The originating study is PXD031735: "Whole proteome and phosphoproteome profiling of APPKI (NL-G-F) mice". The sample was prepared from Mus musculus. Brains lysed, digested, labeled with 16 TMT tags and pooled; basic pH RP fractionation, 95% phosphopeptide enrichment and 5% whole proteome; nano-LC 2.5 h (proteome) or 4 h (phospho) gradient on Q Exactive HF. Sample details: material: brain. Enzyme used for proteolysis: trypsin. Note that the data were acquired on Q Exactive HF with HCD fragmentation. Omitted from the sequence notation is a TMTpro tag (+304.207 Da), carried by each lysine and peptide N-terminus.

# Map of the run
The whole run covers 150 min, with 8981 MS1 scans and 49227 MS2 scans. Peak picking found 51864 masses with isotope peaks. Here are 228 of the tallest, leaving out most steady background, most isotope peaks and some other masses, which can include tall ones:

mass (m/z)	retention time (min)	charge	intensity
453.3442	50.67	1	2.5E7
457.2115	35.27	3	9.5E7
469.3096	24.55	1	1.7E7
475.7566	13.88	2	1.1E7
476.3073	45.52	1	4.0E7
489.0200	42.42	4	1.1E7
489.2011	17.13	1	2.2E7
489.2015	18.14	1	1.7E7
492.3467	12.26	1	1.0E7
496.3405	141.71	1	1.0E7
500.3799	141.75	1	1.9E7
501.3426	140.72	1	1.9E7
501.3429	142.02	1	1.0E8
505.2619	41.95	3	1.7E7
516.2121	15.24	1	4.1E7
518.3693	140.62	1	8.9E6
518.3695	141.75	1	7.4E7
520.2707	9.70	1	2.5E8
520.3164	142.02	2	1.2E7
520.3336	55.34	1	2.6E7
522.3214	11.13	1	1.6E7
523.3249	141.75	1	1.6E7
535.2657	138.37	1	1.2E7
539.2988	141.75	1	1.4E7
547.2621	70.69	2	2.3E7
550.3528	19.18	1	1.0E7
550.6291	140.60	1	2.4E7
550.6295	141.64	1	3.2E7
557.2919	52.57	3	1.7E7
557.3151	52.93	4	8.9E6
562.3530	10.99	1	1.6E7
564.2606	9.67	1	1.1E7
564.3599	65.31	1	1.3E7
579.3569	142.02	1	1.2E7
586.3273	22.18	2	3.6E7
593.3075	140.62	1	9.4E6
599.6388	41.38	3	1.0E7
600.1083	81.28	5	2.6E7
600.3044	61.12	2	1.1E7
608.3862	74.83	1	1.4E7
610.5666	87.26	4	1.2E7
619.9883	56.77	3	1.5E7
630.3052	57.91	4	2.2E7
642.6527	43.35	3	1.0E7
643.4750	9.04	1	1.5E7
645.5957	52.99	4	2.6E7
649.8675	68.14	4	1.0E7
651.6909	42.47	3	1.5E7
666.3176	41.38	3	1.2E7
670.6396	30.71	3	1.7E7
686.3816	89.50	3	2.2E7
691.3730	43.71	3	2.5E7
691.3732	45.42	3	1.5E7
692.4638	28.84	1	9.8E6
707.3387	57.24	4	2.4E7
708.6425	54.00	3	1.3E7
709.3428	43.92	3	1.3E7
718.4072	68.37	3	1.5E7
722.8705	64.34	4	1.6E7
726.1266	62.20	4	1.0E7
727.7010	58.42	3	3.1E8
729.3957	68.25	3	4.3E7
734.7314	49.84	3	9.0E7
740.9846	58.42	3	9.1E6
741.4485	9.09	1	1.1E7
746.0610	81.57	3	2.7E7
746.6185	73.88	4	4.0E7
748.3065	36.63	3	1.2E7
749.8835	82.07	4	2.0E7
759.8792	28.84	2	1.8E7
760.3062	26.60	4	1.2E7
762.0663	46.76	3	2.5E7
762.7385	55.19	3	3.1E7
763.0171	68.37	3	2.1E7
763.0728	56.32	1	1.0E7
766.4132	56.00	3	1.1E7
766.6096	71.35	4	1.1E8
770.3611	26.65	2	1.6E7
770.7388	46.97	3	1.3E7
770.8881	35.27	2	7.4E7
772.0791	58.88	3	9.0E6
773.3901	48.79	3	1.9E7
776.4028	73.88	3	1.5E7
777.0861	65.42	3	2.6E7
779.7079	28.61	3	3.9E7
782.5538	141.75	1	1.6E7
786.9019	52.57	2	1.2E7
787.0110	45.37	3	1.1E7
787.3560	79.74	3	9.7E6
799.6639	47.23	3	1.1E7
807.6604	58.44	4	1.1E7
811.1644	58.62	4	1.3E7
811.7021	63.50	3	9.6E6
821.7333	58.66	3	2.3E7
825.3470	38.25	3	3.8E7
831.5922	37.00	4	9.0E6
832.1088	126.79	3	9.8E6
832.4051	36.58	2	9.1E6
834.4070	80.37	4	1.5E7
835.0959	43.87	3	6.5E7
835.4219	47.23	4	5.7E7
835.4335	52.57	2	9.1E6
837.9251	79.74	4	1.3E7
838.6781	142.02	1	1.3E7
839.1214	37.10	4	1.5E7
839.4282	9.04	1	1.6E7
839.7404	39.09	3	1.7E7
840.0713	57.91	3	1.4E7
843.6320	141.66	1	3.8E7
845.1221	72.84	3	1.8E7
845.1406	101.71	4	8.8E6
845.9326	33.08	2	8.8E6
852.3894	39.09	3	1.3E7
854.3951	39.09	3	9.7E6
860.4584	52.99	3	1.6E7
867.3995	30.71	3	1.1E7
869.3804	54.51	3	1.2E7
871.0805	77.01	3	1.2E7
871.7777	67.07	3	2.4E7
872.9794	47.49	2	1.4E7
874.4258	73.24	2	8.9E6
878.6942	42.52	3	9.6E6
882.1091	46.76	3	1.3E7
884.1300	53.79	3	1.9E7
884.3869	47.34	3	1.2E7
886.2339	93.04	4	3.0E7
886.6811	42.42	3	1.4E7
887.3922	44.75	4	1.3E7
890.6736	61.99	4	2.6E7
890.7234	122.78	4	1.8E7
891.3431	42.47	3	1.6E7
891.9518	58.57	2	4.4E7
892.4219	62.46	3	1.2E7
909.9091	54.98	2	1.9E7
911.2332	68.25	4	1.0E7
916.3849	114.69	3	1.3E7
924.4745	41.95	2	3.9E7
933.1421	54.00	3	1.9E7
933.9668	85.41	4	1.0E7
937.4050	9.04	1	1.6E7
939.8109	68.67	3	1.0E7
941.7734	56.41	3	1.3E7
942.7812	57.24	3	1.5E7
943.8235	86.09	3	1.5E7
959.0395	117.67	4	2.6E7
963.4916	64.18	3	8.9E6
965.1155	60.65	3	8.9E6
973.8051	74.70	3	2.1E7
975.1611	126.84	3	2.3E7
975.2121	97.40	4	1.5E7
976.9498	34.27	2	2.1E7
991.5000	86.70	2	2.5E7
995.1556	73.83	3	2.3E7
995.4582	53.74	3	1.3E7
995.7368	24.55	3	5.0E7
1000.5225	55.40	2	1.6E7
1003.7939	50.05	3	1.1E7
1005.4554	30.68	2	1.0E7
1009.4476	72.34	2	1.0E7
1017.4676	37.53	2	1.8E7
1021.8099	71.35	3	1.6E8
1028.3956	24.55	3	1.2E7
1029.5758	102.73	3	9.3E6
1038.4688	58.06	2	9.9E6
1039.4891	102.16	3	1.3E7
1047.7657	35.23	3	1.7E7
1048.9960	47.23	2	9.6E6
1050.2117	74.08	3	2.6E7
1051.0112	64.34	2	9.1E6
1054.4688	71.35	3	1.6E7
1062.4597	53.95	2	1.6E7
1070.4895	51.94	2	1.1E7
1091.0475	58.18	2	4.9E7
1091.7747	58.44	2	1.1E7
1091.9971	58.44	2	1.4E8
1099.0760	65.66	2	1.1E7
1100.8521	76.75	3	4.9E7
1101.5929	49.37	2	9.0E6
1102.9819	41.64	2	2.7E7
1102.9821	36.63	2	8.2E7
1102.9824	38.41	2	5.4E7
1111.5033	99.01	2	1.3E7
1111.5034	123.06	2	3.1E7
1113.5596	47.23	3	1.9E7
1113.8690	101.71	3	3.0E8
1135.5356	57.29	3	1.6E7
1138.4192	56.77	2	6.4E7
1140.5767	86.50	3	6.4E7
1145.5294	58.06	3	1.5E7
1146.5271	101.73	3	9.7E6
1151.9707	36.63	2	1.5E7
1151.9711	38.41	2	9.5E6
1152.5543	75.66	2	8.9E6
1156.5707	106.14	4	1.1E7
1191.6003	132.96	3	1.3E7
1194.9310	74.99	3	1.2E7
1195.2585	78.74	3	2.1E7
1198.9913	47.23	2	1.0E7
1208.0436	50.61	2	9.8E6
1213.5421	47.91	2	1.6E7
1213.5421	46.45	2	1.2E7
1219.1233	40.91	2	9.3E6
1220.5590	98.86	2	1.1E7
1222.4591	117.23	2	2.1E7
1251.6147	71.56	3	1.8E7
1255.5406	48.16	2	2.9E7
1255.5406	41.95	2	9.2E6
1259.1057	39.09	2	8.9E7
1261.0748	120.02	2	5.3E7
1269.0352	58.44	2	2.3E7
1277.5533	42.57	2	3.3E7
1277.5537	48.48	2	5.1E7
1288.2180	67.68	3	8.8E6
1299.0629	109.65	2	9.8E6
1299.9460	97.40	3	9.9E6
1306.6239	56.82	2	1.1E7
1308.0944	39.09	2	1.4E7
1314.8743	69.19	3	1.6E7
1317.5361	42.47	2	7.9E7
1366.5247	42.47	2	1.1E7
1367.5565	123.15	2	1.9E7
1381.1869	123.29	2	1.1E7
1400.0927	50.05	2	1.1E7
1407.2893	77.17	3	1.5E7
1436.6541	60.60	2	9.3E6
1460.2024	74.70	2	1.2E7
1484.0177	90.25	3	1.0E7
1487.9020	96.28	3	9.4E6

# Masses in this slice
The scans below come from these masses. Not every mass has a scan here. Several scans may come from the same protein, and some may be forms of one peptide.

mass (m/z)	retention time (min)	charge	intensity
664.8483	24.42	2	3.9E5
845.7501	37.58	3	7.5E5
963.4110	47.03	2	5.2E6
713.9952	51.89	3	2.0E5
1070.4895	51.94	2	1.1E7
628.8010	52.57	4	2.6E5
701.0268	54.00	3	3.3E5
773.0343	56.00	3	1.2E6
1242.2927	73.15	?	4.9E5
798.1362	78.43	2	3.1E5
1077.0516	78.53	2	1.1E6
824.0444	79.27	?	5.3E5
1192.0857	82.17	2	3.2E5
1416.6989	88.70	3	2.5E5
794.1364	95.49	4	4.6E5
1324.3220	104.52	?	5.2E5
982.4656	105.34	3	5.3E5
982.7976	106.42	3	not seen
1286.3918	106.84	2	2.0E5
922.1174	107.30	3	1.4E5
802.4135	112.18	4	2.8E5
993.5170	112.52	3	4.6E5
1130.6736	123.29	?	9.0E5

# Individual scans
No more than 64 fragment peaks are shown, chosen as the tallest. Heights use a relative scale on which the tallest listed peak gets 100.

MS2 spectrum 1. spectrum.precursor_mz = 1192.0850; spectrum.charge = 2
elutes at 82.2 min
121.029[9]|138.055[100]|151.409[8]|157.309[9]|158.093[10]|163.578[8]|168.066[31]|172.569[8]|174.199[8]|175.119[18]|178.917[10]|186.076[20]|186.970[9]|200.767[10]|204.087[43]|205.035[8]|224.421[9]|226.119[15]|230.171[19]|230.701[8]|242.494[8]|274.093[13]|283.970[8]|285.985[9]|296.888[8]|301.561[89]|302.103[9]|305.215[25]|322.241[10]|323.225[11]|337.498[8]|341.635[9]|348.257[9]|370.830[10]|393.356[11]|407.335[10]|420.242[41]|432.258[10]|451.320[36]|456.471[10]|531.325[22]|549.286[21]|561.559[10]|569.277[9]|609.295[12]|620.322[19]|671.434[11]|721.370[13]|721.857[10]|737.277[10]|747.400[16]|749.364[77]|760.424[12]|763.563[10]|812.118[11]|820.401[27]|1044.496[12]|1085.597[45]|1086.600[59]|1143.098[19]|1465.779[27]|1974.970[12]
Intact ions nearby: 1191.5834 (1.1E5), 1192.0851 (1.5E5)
Fragment assignments:
* 749.364 = b4
* 1086.600 = y10 13C
* 1085.597 = y10
* 420.242 = b1
* 820.401 = b5
* 305.215 = cleaved tag
* 531.325 = y5
* 549.286 = b2
* 620.322 = b3
* 175.119 = y1
* 747.400 = y7
* 721.370 = a4
* 158.093 = y1-NH3
* 432.258 = y4
Plausible peptides:
1) DEAEAPAAGT(ph)PQLSEVSLGR at M+1 [99%]

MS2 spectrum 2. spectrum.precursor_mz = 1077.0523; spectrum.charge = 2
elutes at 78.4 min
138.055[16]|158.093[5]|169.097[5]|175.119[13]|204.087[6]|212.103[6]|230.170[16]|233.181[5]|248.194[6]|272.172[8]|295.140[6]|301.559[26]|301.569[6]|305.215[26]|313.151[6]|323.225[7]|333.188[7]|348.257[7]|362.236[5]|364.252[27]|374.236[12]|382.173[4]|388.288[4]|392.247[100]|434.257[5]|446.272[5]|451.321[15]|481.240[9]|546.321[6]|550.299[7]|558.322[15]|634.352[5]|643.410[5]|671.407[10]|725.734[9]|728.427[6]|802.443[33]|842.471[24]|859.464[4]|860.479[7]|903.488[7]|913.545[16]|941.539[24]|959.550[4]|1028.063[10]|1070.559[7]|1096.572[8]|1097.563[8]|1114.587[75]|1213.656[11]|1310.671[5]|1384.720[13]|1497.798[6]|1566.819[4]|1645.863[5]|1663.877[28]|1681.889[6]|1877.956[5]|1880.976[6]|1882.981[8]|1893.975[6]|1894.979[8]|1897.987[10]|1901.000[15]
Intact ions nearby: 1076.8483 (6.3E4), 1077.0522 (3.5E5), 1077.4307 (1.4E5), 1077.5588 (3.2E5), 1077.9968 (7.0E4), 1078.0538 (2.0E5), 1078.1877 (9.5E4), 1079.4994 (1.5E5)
Fragment assignments:
* 392.247 = b1
* 1114.587 = y11
* 802.443 = y8
* 1663.877 = y17-H3PO4
* 364.252 = a1
* 305.215 = cleaved tag
* 842.471 = b6-H3PO4
* 941.539 = b7-H3PO4
* 558.322 = b3-H3PO4
* 175.119 = y1
* 1384.720 = y14
* 1213.656 = y12
* 1028.063 = prec-H3PO4(2+)
* 671.407 = b4-H3PO4
* 481.240 = internal-PNTPA
* 1097.563 = y11-NH3
* 1096.572 = y11-H2O
* 333.188 = y3
* 903.488 = y9
* 212.103 = internal-PN
* 1497.798 = y15
* 313.151 = internal-PNT
* 295.140 = internal-PNT-H2O
* 728.427 = b5-H3PO4
* 169.097 = internal-PA
* 634.352 = y6
* 1310.671 = y13-NH3
* 446.272 = y4
* 158.093 = y1-NH3
* 1566.819 = y16-H3PO4
Plausible peptides:
1) SPS(ph)LGNVPNTPASTISAR [90%]
2) S(ph)PSLGNVPNTPASTISAR [10%]

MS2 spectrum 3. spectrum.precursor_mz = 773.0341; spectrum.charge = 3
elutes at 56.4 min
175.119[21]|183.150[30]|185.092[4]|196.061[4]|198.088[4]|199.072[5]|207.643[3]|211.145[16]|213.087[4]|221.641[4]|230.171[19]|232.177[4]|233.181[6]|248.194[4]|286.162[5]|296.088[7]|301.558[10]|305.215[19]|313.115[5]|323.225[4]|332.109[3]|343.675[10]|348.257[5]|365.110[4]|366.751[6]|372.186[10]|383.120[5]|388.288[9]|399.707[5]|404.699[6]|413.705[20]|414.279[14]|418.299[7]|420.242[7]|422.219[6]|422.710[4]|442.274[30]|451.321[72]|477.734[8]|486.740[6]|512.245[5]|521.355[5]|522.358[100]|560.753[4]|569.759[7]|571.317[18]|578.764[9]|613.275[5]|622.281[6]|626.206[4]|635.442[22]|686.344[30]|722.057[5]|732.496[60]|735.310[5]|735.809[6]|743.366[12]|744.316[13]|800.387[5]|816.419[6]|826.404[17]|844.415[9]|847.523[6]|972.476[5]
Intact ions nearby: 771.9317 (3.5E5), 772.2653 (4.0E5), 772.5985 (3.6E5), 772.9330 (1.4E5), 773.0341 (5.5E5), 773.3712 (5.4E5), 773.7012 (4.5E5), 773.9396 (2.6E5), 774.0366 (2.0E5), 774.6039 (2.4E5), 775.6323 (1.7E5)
Fragment assignments:
* 522.358 = y2
* 451.321 = y1
* 732.496 = y4
* 183.150 = internal-PL-CO
* 442.274 = b1
* 686.344 = b3
* 635.442 = y3
* 413.705 = b5-H2O(2+)
* 305.215 = cleaved tag
* 571.317 = b2
* 826.404 = b5-H2O
* 211.145 = internal-PL
* 414.279 = a1
* 744.316 = b11-H3PO4(2+)
* 743.366 = b4
* 372.186 = b4(2+)
* 343.675 = b3(2+)
* 578.764 = b8-H3PO4(2+)
* 844.415 = b5
* 477.734 = b6-H2O(2+)
* 622.281 = b9-H3PO4(2+)
* 486.740 = b6(2+)
* 847.523 = y5
* 816.419 = a5
* 366.751 = y4(2+)
* 972.476 = b6
* 286.162 = b2(2+)
* 185.092 = internal-DP-CO
* 422.710 = b5(2+)
* 221.641 = b1(2+)
* 213.087 = internal-DP
* 332.109 = internal-DSE
Plausible peptides:
1) HEDGTQS(ph)DSEDPLAK [90%]
2) HEDGTQSDS(ph)EDPLAK [5%]

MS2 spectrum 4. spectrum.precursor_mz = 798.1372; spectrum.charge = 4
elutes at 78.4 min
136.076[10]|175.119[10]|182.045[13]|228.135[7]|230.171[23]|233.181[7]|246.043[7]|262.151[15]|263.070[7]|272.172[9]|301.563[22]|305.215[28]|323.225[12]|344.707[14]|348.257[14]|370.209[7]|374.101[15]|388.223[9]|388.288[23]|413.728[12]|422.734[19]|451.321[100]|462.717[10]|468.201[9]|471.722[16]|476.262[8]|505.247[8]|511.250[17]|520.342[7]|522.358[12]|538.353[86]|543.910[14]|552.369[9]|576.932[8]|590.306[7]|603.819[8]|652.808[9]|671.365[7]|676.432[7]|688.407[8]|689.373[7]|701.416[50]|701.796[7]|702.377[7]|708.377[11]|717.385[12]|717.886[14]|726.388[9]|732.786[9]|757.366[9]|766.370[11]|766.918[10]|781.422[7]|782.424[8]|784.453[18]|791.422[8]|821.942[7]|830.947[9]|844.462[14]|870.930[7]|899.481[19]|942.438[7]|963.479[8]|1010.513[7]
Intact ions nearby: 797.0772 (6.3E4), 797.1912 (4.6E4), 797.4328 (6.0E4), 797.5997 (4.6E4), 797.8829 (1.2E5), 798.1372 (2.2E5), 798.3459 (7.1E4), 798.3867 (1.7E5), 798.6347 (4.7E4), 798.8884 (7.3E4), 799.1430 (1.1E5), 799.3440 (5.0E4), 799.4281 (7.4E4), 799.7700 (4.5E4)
Fragment assignments:
* 451.321 = y1
* 538.353 = y2
* 701.416 = y3
* 305.215 = cleaved tag
* 899.481 = y5-CH4SO
* 784.453 = y4-CH4SO
* 471.722 = b6-H3PO4(2+)
* 348.257 = a1
* 543.910 = b11(3+)
* 344.707 = b4-H3PO4(2+)
* 766.370 = b11-H3PO4(2+)
* 136.076 = imm. Y
* 652.808 = b9-H3PO4(2+)
* 468.201 = b9(3+)
* 388.223 = b5-H3PO4(2+)
* 963.479 = y5
* 576.932 = b12(3+)
* 476.262 = internal-PQHL
* 688.407 = b4-H3PO4
* 520.342 = y2-H2O
* 228.135 = internal-LN
* 590.306 = internal-PQHLN
* 263.070 = internal-DM(ox)
* 689.373 = internal-PQHLNV
* 942.438 = b6-H3PO4
* 701.796 = b9(2+)
* 370.209 = internal-QQL
Plausible peptides:
1) ARSS(ph)SS(ph)PQHLNVQQLQDM(ox)YSK at M+1 [65%]
2) ARS(ph)SSS(ph)PQHLNVQQLQDM(ox)YSK at M+1 [25%]

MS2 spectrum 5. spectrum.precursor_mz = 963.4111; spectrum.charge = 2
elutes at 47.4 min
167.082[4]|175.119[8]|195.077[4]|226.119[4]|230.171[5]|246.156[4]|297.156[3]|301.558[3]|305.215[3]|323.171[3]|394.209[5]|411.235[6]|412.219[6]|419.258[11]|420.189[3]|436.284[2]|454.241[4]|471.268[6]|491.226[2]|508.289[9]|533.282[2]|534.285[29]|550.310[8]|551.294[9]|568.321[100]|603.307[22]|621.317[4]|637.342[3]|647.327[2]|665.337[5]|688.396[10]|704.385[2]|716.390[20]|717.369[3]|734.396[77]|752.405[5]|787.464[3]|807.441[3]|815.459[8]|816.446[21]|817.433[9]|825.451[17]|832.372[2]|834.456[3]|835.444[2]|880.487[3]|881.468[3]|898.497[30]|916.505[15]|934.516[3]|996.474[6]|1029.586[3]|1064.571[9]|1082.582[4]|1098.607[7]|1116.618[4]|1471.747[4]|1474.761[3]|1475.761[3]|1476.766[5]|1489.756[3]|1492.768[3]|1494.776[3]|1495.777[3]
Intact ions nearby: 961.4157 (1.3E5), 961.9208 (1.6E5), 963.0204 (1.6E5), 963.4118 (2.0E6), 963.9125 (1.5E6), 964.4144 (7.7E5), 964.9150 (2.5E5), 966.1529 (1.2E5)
Fragment assignments:
* 568.321 = y5
* 734.396 = y7-H3PO4
* 534.285 = b2
* 603.307 = b3-H3PO4
* 716.390 = b4-H3PO4
* 419.258 = b1
* 551.294 = y5-NH3
* 175.119 = y1
* 815.459 = b5-H3PO4
* 996.474 = b6-H3PO4
* 471.268 = y4
* 394.209 = internal-PPQA
* 226.119 = internal-PQ
* 246.156 = y2
* 454.241 = y4-NH3
* 305.215 = cleaved tag
* 637.342 = y6-H3PO4
* 323.171 = internal-PPQ
* 297.156 = internal-PQA
* 491.226 = internal-IVT(ph)P
* 832.372 = y7
Plausible peptides:
1) NDS(ph)IVT(ph)PS(ph)PPQAR [90%]

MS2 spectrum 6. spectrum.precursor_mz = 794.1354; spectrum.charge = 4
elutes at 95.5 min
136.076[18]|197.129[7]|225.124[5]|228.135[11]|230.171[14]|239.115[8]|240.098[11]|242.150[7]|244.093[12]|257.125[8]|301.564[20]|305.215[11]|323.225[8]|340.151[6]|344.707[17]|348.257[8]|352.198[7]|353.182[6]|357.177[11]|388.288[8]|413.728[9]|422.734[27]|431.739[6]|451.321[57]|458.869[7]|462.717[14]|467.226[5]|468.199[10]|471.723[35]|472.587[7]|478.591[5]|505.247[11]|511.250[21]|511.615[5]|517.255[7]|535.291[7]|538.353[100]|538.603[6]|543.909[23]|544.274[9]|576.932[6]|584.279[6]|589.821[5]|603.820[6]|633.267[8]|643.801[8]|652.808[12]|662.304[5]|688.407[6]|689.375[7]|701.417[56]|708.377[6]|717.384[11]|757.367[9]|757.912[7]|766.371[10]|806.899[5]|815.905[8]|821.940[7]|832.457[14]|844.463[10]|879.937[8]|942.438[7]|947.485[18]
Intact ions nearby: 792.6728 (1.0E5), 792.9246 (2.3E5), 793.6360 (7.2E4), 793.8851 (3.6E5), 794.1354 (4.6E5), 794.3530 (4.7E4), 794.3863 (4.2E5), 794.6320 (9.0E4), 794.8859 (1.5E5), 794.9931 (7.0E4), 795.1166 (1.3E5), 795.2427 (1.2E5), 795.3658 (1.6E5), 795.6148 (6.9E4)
Fragment assignments:
* 538.353 = y2
* 451.321 = y1
* 701.417 = y3
* 471.723 = b6-H3PO4(2+)
* 543.909 = b11(3+)
* 947.485 = y5
* 136.076 = imm. Y
* 344.707 = b4-H3PO4(2+)
* 832.457 = y4
* 244.093 = internal-QD
* 652.808 = b9-H3PO4(2+)
* 357.177 = internal-LQD
* 305.215 = cleaved tag
* 228.135 = internal-LN
* 468.199 = b9(3+)
* 766.371 = b11-H3PO4(2+)
* 815.905 = b12-H3PO4(2+)
* 257.125 = internal-QQ
* 633.267 = b8(2+)
* 348.257 = a1
* 879.937 = b13-H3PO4(2+)
* 689.375 = internal-PQHLNV
* 242.150 = internal-QL
* 942.438 = b6-H3PO4
* 584.279 = b8-H3PO4(2+)
* 688.407 = b4-H3PO4
* 576.932 = b12(3+)
* 662.304 = b14(3+)
Plausible peptides:
1) ARSS(ph)SS(ph)PQHLNVQQLQDMYSK at M+1 [60%]
2) ARS(ph)SSS(ph)PQHLNVQQLQDMYSK at M+1 [20%]
3) ARSS(ph)S(ph)SPQHLNVQQLQDMYSK at M+1 [10%]

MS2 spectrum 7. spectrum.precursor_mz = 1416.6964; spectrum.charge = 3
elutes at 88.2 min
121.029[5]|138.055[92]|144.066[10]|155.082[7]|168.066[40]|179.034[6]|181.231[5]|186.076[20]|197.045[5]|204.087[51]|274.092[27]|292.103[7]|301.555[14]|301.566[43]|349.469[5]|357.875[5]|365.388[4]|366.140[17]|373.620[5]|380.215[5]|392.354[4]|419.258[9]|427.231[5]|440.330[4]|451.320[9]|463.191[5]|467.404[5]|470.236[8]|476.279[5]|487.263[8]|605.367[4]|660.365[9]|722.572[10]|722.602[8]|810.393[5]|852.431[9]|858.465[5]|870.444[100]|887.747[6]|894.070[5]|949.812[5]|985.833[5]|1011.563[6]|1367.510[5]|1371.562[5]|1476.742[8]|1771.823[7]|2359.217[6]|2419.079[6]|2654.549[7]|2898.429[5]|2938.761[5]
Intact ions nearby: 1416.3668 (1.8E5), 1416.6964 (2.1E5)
Fragment assignments:
* 870.444 = y10
* 852.431 = y10-H2O
* 660.365 = b4
* 419.258 = b1
* 487.263 = y5
* 470.236 = y5-NH3
* 1476.742 = y16
* 858.465 = b6
* 476.279 = b2
Plausible peptides:
1) NGPSPTT(ph)PQTPGPQKESPLS(ph)PPTVPDPGGATPGSAR at M+2 [25%]
2) NGPSPTT(ph)PQTPGPQKES(ph)PLSPPTVPDPGGATPGSAR at M+2 [15%]
3) NGPSPTT(ph)PQT(ph)PGPQKESPLSPPTVPDPGGATPGSAR at M+2 [10%]
4) other [50%]

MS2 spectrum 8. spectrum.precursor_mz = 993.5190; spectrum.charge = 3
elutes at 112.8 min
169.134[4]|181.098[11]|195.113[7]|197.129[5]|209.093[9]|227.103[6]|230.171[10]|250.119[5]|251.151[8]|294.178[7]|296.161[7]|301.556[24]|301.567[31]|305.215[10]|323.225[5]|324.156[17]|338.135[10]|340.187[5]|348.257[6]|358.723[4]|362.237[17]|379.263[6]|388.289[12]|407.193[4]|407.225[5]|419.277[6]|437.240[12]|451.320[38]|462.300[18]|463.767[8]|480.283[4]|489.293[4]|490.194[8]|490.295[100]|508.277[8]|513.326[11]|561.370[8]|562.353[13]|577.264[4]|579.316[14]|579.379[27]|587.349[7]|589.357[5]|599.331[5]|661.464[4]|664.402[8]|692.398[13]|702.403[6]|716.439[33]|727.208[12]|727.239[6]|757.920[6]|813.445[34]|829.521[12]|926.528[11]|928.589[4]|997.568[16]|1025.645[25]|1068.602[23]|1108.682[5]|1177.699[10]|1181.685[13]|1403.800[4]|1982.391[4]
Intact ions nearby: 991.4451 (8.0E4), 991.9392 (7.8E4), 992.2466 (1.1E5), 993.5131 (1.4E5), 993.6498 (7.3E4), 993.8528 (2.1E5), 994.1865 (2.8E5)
Fragment assignments:
* 490.295 = b2
* 451.320 = y1
* 813.445 = b5
* 716.439 = y3
* 579.379 = y2
* 1025.645 = y6
* 1068.602 = b8
* 462.300 = a2
* 362.237 = b1
* 324.156 = internal-PPE
* 997.568 = b7
* 579.316 = internal-PPELAA
* 562.353 = y2-NH3
* 1181.685 = b9
* 829.521 = y4
* 437.240 = internal-PPEL
* 926.528 = b6
* 513.326 = y6(2+)
* 305.215 = cleaved tag
* 209.093 = internal-PE-H2O
* 561.370 = y2-H2O
* 251.151 = internal-LH
* 508.277 = internal-PPELA
* 296.161 = internal-PTP
* 195.113 = internal-PP
* 587.349 = b3
* 227.103 = internal-PE
* 1108.682 = y7-H3PO4
* 340.187 = internal-PEL
* 197.129 = internal-PV
* 358.723 = y3(2+)
* 928.589 = y5
* 169.134 = internal-PV-CO
Plausible peptides:
1) GQPPELAALPTPES(ph)T(ph)PVLHQK [55%]
2) GQPPELAALPT(ph)PEST(ph)PVLHQK [40%]

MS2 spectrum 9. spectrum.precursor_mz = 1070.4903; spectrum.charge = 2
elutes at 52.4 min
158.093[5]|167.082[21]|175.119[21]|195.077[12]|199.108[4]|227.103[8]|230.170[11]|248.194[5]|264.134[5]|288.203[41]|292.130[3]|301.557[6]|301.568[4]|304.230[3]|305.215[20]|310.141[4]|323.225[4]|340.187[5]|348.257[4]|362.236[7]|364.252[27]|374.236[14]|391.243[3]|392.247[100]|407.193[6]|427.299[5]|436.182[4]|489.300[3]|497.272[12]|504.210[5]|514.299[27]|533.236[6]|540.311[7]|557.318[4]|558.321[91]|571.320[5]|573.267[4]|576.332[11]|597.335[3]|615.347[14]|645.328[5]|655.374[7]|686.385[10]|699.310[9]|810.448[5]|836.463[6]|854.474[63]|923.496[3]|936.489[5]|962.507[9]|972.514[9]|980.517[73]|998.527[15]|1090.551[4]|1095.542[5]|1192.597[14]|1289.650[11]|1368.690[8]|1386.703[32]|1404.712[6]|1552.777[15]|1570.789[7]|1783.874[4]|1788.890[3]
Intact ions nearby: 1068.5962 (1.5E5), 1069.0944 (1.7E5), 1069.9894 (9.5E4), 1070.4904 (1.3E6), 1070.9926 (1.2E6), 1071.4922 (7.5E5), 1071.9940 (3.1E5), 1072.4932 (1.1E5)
Fragment assignments:
* 392.247 = b1
* 558.321 = b3-H3PO4
* 980.517 = y10-H3PO4
* 854.474 = y8
* 288.203 = y2
* 1386.703 = y14-H3PO4
* 514.299 = y4
* 364.252 = a1
* 175.119 = y1
* 305.215 = cleaved tag
* 615.347 = y5
* 1192.597 = y12-H3PO4
* 497.272 = y4-NH3
* 1289.650 = y13-H3PO4
* 686.385 = y6
* 227.103 = internal-PE
* 655.374 = b4-H3PO4
* 836.463 = y8-H2O
* 407.193 = internal-PPPD
* 340.187 = internal-PEI
* 645.328 = y13-H3PO4(2+)
* 158.093 = y1-NH3
* 1095.542 = y11-H3PO4
* 310.141 = internal-PPD
* 199.108 = internal-TP
* 923.496 = y9-H3PO4
* 489.300 = b2
* 597.335 = y5-H2O
Plausible peptides:
1) SPS(ph)PPPDGS(ph)PAATPEIR [95%]

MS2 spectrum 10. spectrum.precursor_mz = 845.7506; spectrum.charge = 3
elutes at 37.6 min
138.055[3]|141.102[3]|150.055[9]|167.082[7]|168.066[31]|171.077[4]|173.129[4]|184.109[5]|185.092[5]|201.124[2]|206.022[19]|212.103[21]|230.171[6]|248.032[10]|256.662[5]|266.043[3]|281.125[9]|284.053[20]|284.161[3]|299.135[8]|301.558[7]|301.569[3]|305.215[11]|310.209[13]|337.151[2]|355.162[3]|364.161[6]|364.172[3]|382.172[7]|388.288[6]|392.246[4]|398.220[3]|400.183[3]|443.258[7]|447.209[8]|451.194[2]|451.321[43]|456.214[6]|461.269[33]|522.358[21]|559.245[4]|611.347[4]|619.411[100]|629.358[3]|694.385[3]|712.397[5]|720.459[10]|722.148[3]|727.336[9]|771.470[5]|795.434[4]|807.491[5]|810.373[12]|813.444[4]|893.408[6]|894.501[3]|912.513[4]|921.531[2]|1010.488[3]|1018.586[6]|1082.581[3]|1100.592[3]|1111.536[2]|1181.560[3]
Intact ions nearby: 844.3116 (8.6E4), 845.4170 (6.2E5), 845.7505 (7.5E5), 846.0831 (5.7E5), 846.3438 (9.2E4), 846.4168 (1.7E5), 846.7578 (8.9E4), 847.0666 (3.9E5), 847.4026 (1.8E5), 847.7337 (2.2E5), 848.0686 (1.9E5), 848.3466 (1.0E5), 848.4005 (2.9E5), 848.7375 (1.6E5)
Fragment assignments:
* 810.373 = b4
* 305.215 = cleaved tag
* 1018.586 = y8
* 893.408 = b5-H2O
Plausible peptides:
1) ENM(ox)DTGTGLT(ph)PVM(ox)TRALRR [20%]
2) ENM(ox)DTGT(ph)GLTPVM(ox)TRALRR [15%]
3) ENM(ox)DT(ph)GTGLTPVM(ox)TRALRR [15%]
4) ENM(ox)DTGTGLTPVM(ox)T(ph)RALRR [10%]
5) other [40%]

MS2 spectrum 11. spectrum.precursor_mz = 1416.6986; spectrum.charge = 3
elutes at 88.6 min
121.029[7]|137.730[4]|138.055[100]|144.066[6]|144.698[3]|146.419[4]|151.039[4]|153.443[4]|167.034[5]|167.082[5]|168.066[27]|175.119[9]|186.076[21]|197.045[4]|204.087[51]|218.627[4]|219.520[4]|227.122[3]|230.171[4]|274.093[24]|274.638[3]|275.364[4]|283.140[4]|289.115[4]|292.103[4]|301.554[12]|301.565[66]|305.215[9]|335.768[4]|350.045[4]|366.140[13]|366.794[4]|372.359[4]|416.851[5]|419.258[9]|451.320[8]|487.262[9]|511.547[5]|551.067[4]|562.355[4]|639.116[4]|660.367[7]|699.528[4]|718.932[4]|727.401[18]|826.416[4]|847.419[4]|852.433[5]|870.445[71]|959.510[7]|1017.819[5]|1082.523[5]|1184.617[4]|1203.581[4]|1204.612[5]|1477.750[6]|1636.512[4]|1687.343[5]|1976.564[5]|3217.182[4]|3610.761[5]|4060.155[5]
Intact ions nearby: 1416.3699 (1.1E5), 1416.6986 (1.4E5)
Fragment assignments:
* 870.445 = y10
* 419.258 = b1
* 305.215 = cleaved tag
* 175.119 = y1
* 487.262 = y5
* 959.510 = b7
* 660.367 = b4
* 1082.523 = y12
* 852.433 = y10-H2O
* 1184.617 = b9
Plausible peptides:
1) NGPSPTTPQTPGPQKES(ph)PLS(ph)PPTVPDPGGATPGSAR at M+2 [15%]
2) NGPSPTTPQT(ph)PGPQKESPLS(ph)PPTVPDPGGATPGSAR at M+2 [10%]
3) NGPSPTTPQT(ph)PGPQKES(ph)PLSPPTVPDPGGATPGSAR at M+2 [10%]
4) NGPSPTTPQTPGPQKES(ph)PLSPPT(ph)VPDPGGATPGSAR at M+2 [5%]
5) other [60%]

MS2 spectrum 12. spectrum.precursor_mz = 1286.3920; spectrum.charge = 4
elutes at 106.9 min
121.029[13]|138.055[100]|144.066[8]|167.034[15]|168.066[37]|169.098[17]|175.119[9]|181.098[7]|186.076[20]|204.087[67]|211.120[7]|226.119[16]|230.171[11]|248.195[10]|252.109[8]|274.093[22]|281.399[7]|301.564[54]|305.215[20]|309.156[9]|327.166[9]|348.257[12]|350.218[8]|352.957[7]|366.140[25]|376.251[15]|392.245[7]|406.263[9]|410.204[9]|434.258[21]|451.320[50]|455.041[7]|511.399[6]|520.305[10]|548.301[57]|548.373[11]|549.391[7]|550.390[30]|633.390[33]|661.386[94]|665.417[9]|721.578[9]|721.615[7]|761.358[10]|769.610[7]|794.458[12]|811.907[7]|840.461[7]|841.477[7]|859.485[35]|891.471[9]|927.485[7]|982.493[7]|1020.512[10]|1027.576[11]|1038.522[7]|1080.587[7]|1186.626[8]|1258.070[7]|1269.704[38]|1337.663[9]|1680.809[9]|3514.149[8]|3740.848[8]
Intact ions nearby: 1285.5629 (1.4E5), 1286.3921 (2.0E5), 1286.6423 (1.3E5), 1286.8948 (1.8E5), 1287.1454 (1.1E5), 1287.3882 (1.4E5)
Fragment assignments:
* 661.386 = b3
* 548.301 = b2
* 451.320 = y1
* 1269.704 = b9
* 859.485 = b5
* 633.390 = a3
* 550.390 = y2
* 434.258 = b1
* 305.215 = cleaved tag
* 169.098 = internal-PA
* 226.119 = internal-PQ
* 794.458 = y4
* 1027.576 = b7
* 520.305 = a2
* 1020.512 = y6-H2O
* 665.417 = y3
* 406.263 = a1
* 309.156 = internal-PQT-H2O
* 327.166 = internal-PQT
* 891.471 = y5-H2O
* 1186.626 = b19(2+)
* 252.109 = internal-HN
* 350.218 = internal-VIH
* 841.477 = b5-H2O
* 1080.587 = b17(2+)
* 1038.522 = y6
Plausible peptides:
1) ENIPTPALEPQTTVIHNPDGNKES(ph)TESSNTTIEDEDVK [20%]
2) ENIPTPALEPQTTVIHNPDGNKESTES(ph)SNTTIEDEDVK [15%]
3) ENIPTPALEPQTTVIHNPDGNKESTESS(ph)NTTIEDEDVK [15%]
4) ENIPTPALEPQTTVIHNPDGNKESTESSNT(ph)TIEDEDVK [15%]
5) other [35%]

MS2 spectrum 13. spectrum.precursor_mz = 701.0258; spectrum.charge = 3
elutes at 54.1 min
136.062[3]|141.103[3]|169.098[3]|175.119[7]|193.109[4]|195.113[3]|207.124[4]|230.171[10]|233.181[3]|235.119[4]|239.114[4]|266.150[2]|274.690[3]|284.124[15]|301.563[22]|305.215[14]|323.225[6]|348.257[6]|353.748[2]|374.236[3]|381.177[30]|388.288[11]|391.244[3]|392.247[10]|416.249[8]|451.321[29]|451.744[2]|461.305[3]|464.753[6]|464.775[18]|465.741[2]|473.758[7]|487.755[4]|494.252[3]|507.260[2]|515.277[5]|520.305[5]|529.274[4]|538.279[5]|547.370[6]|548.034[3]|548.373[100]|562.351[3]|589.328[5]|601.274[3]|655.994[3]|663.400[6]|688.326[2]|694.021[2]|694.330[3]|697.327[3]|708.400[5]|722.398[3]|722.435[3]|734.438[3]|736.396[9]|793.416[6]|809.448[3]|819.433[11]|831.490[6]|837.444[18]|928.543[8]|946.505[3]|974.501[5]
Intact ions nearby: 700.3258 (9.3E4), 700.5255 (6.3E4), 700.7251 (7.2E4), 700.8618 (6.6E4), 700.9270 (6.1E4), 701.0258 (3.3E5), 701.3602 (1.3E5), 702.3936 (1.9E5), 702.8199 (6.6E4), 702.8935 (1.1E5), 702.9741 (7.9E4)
Fragment assignments:
* 548.373 = y2
* 381.177 = internal-PPAD
* 451.321 = y1
* 837.444 = b5-H3PO4
* 464.775 = y6(2+)
* 284.124 = internal-PAD
* 305.215 = cleaved tag
* 392.247 = b1
* 736.396 = b4-H3PO4
* 928.543 = y6
* 416.249 = y5(2+)
* 831.490 = y5
* 663.400 = y3
* 974.501 = b6-H3PO4
* 538.279 = b7-H3PO4(2+)
* 520.305 = b2
* 589.328 = b3-H3PO4
* 239.114 = internal-TH
* 487.755 = b6-H3PO4(2+)
* 734.438 = y4
* 274.690 = y2(2+)
* 195.113 = internal-PP
* 141.103 = internal-PA-CO
* 169.098 = internal-PA
* 266.150 = internal-PPA
Plausible peptides:
1) SQS(ph)FTHTPPADPK [90%]
2) SQSFT(ph)HTPPADPK [10%]

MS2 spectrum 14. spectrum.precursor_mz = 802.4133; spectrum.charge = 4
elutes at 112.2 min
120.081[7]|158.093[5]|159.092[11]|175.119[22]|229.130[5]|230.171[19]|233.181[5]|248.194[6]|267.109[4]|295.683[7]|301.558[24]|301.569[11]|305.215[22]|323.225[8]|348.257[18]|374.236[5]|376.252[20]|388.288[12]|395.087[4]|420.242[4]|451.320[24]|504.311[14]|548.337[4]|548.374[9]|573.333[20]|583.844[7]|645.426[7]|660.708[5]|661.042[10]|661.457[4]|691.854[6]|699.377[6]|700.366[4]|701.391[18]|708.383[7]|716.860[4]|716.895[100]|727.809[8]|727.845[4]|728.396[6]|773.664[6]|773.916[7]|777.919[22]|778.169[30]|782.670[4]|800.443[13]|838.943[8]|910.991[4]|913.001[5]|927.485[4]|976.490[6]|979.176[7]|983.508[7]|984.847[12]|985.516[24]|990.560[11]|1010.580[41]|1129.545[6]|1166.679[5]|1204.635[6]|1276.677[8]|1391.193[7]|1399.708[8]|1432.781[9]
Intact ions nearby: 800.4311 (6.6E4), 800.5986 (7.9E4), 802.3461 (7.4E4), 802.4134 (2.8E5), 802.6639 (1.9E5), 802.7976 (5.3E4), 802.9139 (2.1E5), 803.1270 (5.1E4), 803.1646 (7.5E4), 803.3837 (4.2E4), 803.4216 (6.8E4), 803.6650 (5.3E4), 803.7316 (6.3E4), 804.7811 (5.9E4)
Fragment assignments:
* 716.895 = y12(2+)
* 1010.580 = y9
* 778.169 = prec-H3PO4(4+) 13C
* 305.215 = cleaved tag
* 777.919 = prec-H3PO4(4+)
* 175.119 = y1
* 376.252 = b1
* 573.333 = b3-H3PO4
* 701.391 = b4-H3PO4
* 348.257 = a1
* 504.311 = b2
* 800.443 = y7
* 159.092 = imm. W
* 990.560 = y14(2+)
* 661.042 = y14(3+) 13C
* 1432.781 = y12
* 838.943 = b10-H3PO4(2+)
* 583.844 = y10(2+)
* 708.383 = y12-NH3(2+)
* 1129.545 = b8-H3PO4
* 976.490 = internal-PESDKD
* 1204.635 = y18(2+)
* 158.093 = y1-NH3
* 1166.679 = y10
* 229.130 = y2-NH3
* 660.708 = y14(3+)
* 548.337 = internal-DK
* 267.109 = internal-HE
* 927.485 = b6-H3PO4
Plausible peptides:
1) AQS(ph)QPESDKDHERPLPALSWAR [98%]

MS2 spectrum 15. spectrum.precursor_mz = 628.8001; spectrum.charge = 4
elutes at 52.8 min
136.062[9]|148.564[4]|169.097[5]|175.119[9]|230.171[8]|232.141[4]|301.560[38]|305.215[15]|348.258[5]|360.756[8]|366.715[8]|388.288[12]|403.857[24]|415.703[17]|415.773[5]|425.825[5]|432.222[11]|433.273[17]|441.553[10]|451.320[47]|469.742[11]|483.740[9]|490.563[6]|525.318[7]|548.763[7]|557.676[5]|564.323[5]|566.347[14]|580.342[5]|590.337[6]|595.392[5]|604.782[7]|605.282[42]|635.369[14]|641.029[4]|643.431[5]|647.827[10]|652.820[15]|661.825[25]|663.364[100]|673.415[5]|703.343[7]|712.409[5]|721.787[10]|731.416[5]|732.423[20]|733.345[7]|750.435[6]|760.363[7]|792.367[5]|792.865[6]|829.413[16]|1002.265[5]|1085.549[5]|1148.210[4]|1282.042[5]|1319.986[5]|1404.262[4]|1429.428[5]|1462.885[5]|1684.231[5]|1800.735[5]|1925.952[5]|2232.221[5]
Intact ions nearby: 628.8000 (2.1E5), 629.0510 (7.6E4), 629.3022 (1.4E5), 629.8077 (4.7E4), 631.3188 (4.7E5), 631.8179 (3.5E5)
Fragment assignments:
* 451.320 = y1
* 605.282 = b8(2+)
* 661.825 = b9(2+)
* 403.857 = b8(3+)
* 732.423 = y4-H3PO4
* 415.703 = y4(2+)
* 433.273 = b1
* 829.413 = b5
* 652.820 = b9-H2O(2+)
* 305.215 = cleaved tag
* 635.369 = y3-H3PO4
* 566.347 = y2
* 441.553 = b9(3+)
* 483.740 = b6(2+)
* 366.715 = y4-H3PO4(2+)
* 733.345 = y3
* 792.865 = b11(2+) 13C
* 490.563 = b10(3+)
* 792.367 = b11(2+)
Plausible peptides:
1) QHSGDHENLM(ox)NVPS(ph)DK [99%]

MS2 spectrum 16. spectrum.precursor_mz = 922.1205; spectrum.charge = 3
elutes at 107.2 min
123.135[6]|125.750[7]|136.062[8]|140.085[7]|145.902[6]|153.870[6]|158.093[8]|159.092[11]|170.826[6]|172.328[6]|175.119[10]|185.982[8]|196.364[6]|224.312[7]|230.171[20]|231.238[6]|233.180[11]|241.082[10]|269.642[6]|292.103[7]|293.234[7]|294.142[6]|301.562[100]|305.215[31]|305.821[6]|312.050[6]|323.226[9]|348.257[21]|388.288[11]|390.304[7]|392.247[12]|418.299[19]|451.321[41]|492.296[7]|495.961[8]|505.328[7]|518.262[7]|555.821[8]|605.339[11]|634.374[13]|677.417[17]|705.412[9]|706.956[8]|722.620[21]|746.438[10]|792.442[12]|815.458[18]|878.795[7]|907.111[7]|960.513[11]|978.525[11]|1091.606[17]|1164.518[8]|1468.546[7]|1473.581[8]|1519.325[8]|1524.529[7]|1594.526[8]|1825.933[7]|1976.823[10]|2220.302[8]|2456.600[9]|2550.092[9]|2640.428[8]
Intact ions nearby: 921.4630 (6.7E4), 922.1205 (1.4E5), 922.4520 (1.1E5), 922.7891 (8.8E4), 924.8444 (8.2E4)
Fragment assignments:
* 451.321 = y1
* 305.215 = cleaved tag
* 418.299 = b1
* 1091.606 = b7
* 677.417 = y3
* 634.374 = b3
* 792.442 = b5
* 978.525 = b6
* 159.092 = imm. W
* 960.513 = b6-H2O
* 746.438 = y4-H3PO4
* 705.412 = b4
* 1164.518 = y7-NH3
* 390.304 = a1
* 505.328 = b2
Plausible peptides:
1) ISEASWLPEEHYSSS(ph)PEK [70%]
2) ISEASWLPEEHYS(ph)SSPEK [10%]
3) ISEASWLPEEHY(ph)SSSPEK [10%]
4) ISEASWLPEEHYSS(ph)SPEK [5%]

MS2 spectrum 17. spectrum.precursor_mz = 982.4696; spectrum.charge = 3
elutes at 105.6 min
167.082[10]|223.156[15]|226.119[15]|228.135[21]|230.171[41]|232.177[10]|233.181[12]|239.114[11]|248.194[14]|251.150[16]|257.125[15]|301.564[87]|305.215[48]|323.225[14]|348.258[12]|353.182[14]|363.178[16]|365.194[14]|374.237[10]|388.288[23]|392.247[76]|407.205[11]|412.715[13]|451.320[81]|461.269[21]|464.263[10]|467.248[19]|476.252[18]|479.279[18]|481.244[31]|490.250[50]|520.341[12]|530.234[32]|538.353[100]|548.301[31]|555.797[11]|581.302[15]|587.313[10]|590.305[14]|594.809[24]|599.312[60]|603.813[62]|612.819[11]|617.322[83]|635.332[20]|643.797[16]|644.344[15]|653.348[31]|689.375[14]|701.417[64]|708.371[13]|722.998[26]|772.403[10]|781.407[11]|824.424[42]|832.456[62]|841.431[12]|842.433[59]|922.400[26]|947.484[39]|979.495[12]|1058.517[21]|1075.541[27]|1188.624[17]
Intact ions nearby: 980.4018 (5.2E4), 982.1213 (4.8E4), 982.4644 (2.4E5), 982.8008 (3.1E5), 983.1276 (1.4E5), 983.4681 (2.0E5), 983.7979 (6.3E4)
Fragment assignments:
* 538.353 = y2
* 451.320 = y1
* 392.247 = b1
* 701.417 = y3
* 832.456 = y4
* 305.215 = cleaved tag
* 947.484 = y5
* 548.301 = b3-H3PO4
* 1075.541 = y6
* 461.269 = b2-H2O
* 1058.517 = y6-NH3
* 479.279 = b2
* 1188.624 = y7
* 363.178 = internal-PQH
* 689.375 = internal-PQHLNV
* 590.305 = internal-PQHLN
* 365.194 = internal-HLN
* 520.341 = y2-H2O
* 464.263 = internal-HLNV
* 772.403 = y10(2+)
Plausible peptides:
1) SSS(ph)S(ph)PQHLNVQQLQDMYSK [95%]

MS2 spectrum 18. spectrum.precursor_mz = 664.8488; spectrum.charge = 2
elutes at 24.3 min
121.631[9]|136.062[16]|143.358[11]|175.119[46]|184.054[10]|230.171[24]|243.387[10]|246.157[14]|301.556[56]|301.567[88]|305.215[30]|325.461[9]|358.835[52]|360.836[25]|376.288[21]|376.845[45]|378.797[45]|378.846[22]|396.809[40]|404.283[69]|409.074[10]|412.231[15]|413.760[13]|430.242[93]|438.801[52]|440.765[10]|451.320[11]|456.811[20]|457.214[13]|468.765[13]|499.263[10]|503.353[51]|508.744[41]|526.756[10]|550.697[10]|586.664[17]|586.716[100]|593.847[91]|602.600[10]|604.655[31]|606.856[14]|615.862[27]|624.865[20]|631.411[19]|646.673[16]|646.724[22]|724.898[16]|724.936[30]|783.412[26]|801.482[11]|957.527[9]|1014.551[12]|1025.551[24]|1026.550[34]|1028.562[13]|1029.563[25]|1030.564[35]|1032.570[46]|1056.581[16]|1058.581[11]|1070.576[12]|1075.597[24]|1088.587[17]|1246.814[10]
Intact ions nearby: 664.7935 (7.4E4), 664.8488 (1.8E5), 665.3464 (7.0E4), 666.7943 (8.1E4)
Fragment assignments:
* 430.242 = y4
* 404.283 = b1
* 503.353 = b2
* 175.119 = y1
* 305.215 = cleaved tag
* 615.862 = prec-H3PO4(2+)
* 376.288 = a1
* 631.411 = b3
* 412.231 = y4-H2O
* 246.157 = y2
* 801.482 = b5-H3PO4
* 499.263 = y5-H3PO4
Plausible peptides:
1) VVQTS(ph)PSAR [95%]

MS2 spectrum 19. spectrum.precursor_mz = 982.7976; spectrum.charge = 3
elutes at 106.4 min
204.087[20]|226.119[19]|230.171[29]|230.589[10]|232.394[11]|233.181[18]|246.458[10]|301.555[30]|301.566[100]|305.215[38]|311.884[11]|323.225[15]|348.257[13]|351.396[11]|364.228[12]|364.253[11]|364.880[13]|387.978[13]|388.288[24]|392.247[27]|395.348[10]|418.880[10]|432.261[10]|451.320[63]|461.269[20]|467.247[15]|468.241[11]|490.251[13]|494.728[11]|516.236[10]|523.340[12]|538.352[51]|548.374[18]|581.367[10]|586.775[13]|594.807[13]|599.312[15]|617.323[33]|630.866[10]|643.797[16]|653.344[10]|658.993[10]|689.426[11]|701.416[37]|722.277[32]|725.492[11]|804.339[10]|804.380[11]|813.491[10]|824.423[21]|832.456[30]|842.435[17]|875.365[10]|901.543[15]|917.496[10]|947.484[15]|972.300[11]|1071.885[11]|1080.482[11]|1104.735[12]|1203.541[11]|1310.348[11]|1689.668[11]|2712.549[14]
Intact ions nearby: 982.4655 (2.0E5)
Fragment assignments:
* 451.320 = y1
* 538.352 = y2
* 305.215 = cleaved tag
* 701.416 = y3
* 832.456 = y4
* 392.247 = b1
* 461.269 = b2-H3PO4
* 947.484 = y5
* 364.253 = a1
Plausible peptides:
1) SS(ph)SS(ph)PQHLNVQQLQDMYSK at M+1 [50%]
2) SSS(ph)S(ph)PQHLNVQQLQDMYSK at M+1 [30%]
3) SS(ph)S(ph)SPQHLNVQQLQDMYSK at M+1 [10%]
4) other [10%]

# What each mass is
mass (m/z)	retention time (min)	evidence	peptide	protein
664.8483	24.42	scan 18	VVQTS(ph)PSAR	Cep170b
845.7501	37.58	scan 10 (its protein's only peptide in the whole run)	ENM(ox)DTGTGLT(ph)PVM(ox)TRALRR (only a guess)	Prr11, if the peptide is right (rests on one peptide)
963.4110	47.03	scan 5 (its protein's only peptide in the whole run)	NDS(ph)IVT(ph)PS(ph)PPQAR	Mff (rests on one peptide)
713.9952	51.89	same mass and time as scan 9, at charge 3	SPS(ph)PPPDGS(ph)PAATPEIR	Bin1
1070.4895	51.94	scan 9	SPS(ph)PPPDGS(ph)PAATPEIR	Bin1
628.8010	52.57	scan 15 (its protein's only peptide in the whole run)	QHSGDHENLM(ox)NVPS(ph)DK	Pag1 (rests on one peptide)
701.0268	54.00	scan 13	SQS(ph)FTHTPPADPK (site uncertain)	Cep170b
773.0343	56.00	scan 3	HEDGTQS(ph)DSEDPLAK (site uncertain)	Cep170b
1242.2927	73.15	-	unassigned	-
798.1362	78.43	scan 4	ARSS(ph)SS(ph)PQHLNVQQLQDM(ox)YSK at M+1 (site uncertain)	Kcnb1
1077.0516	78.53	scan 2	SPS(ph)LGNVPNTPASTISAR (site uncertain)	Cep170b
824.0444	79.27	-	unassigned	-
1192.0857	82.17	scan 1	DEAEAPAAGT(ph)PQLSEVSLGR at M+1	Pitpnm3
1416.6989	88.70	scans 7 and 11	NGPSPTT(ph)PQTPGPQKESPLS(ph)PPTVPDPGGATPGSAR at M+2 (only a guess)	Cep170b, if the peptide is right
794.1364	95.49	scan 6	ARSS(ph)SS(ph)PQHLNVQQLQDMYSK at M+1 (site uncertain)	Kcnb1
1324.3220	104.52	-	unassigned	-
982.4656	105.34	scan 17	SSS(ph)S(ph)PQHLNVQQLQDMYSK	Kcnb1
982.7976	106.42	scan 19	SS(ph)SS(ph)PQHLNVQQLQDMYSK at M+1 (site uncertain)	Kcnb1
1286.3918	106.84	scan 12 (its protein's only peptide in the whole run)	ENIPTPALEPQTTVIHNPDGNKES(ph)TESSNTTIEDEDVK (only a guess)	Camk2d, if the peptide is right (rests on one peptide)
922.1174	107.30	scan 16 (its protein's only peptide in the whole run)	ISEASWLPEEHYSSS(ph)PEK (site uncertain)	Dmxl1 (rests on one peptide)
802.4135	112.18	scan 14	AQS(ph)QPESDKDHERPLPALSWAR	Pitpnm3
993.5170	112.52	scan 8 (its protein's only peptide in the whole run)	GQPPELAALPTPES(ph)T(ph)PVLHQK (site uncertain)	Sema6d (rests on one peptide)
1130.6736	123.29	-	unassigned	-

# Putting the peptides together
- Scans 1 and 14: 2 peptides of Membrane-associated phosphatidylinositol transfer protein 3 (Pitpnm3, Q3UHE1). These scans cover residues 370-389 and 944-965 of its 974 residues.
- Scans 2, 3, 13 and 18: 4 peptides of Centrosomal protein of 170 kDa protein B (Cep170b, Q80U49). These scans cover residues 354-368, 419-431, 815-823 and 1347-1364 of its 1574 residues. Scans 7 and 11 may belong here too.
- Scans 4, 6, 17 and 19: 2 peptides of Potassium voltage-gated channel subfamily B member 1 (Kcnb1, Q03717). These scans cover residues 515-535 of its 857 residues.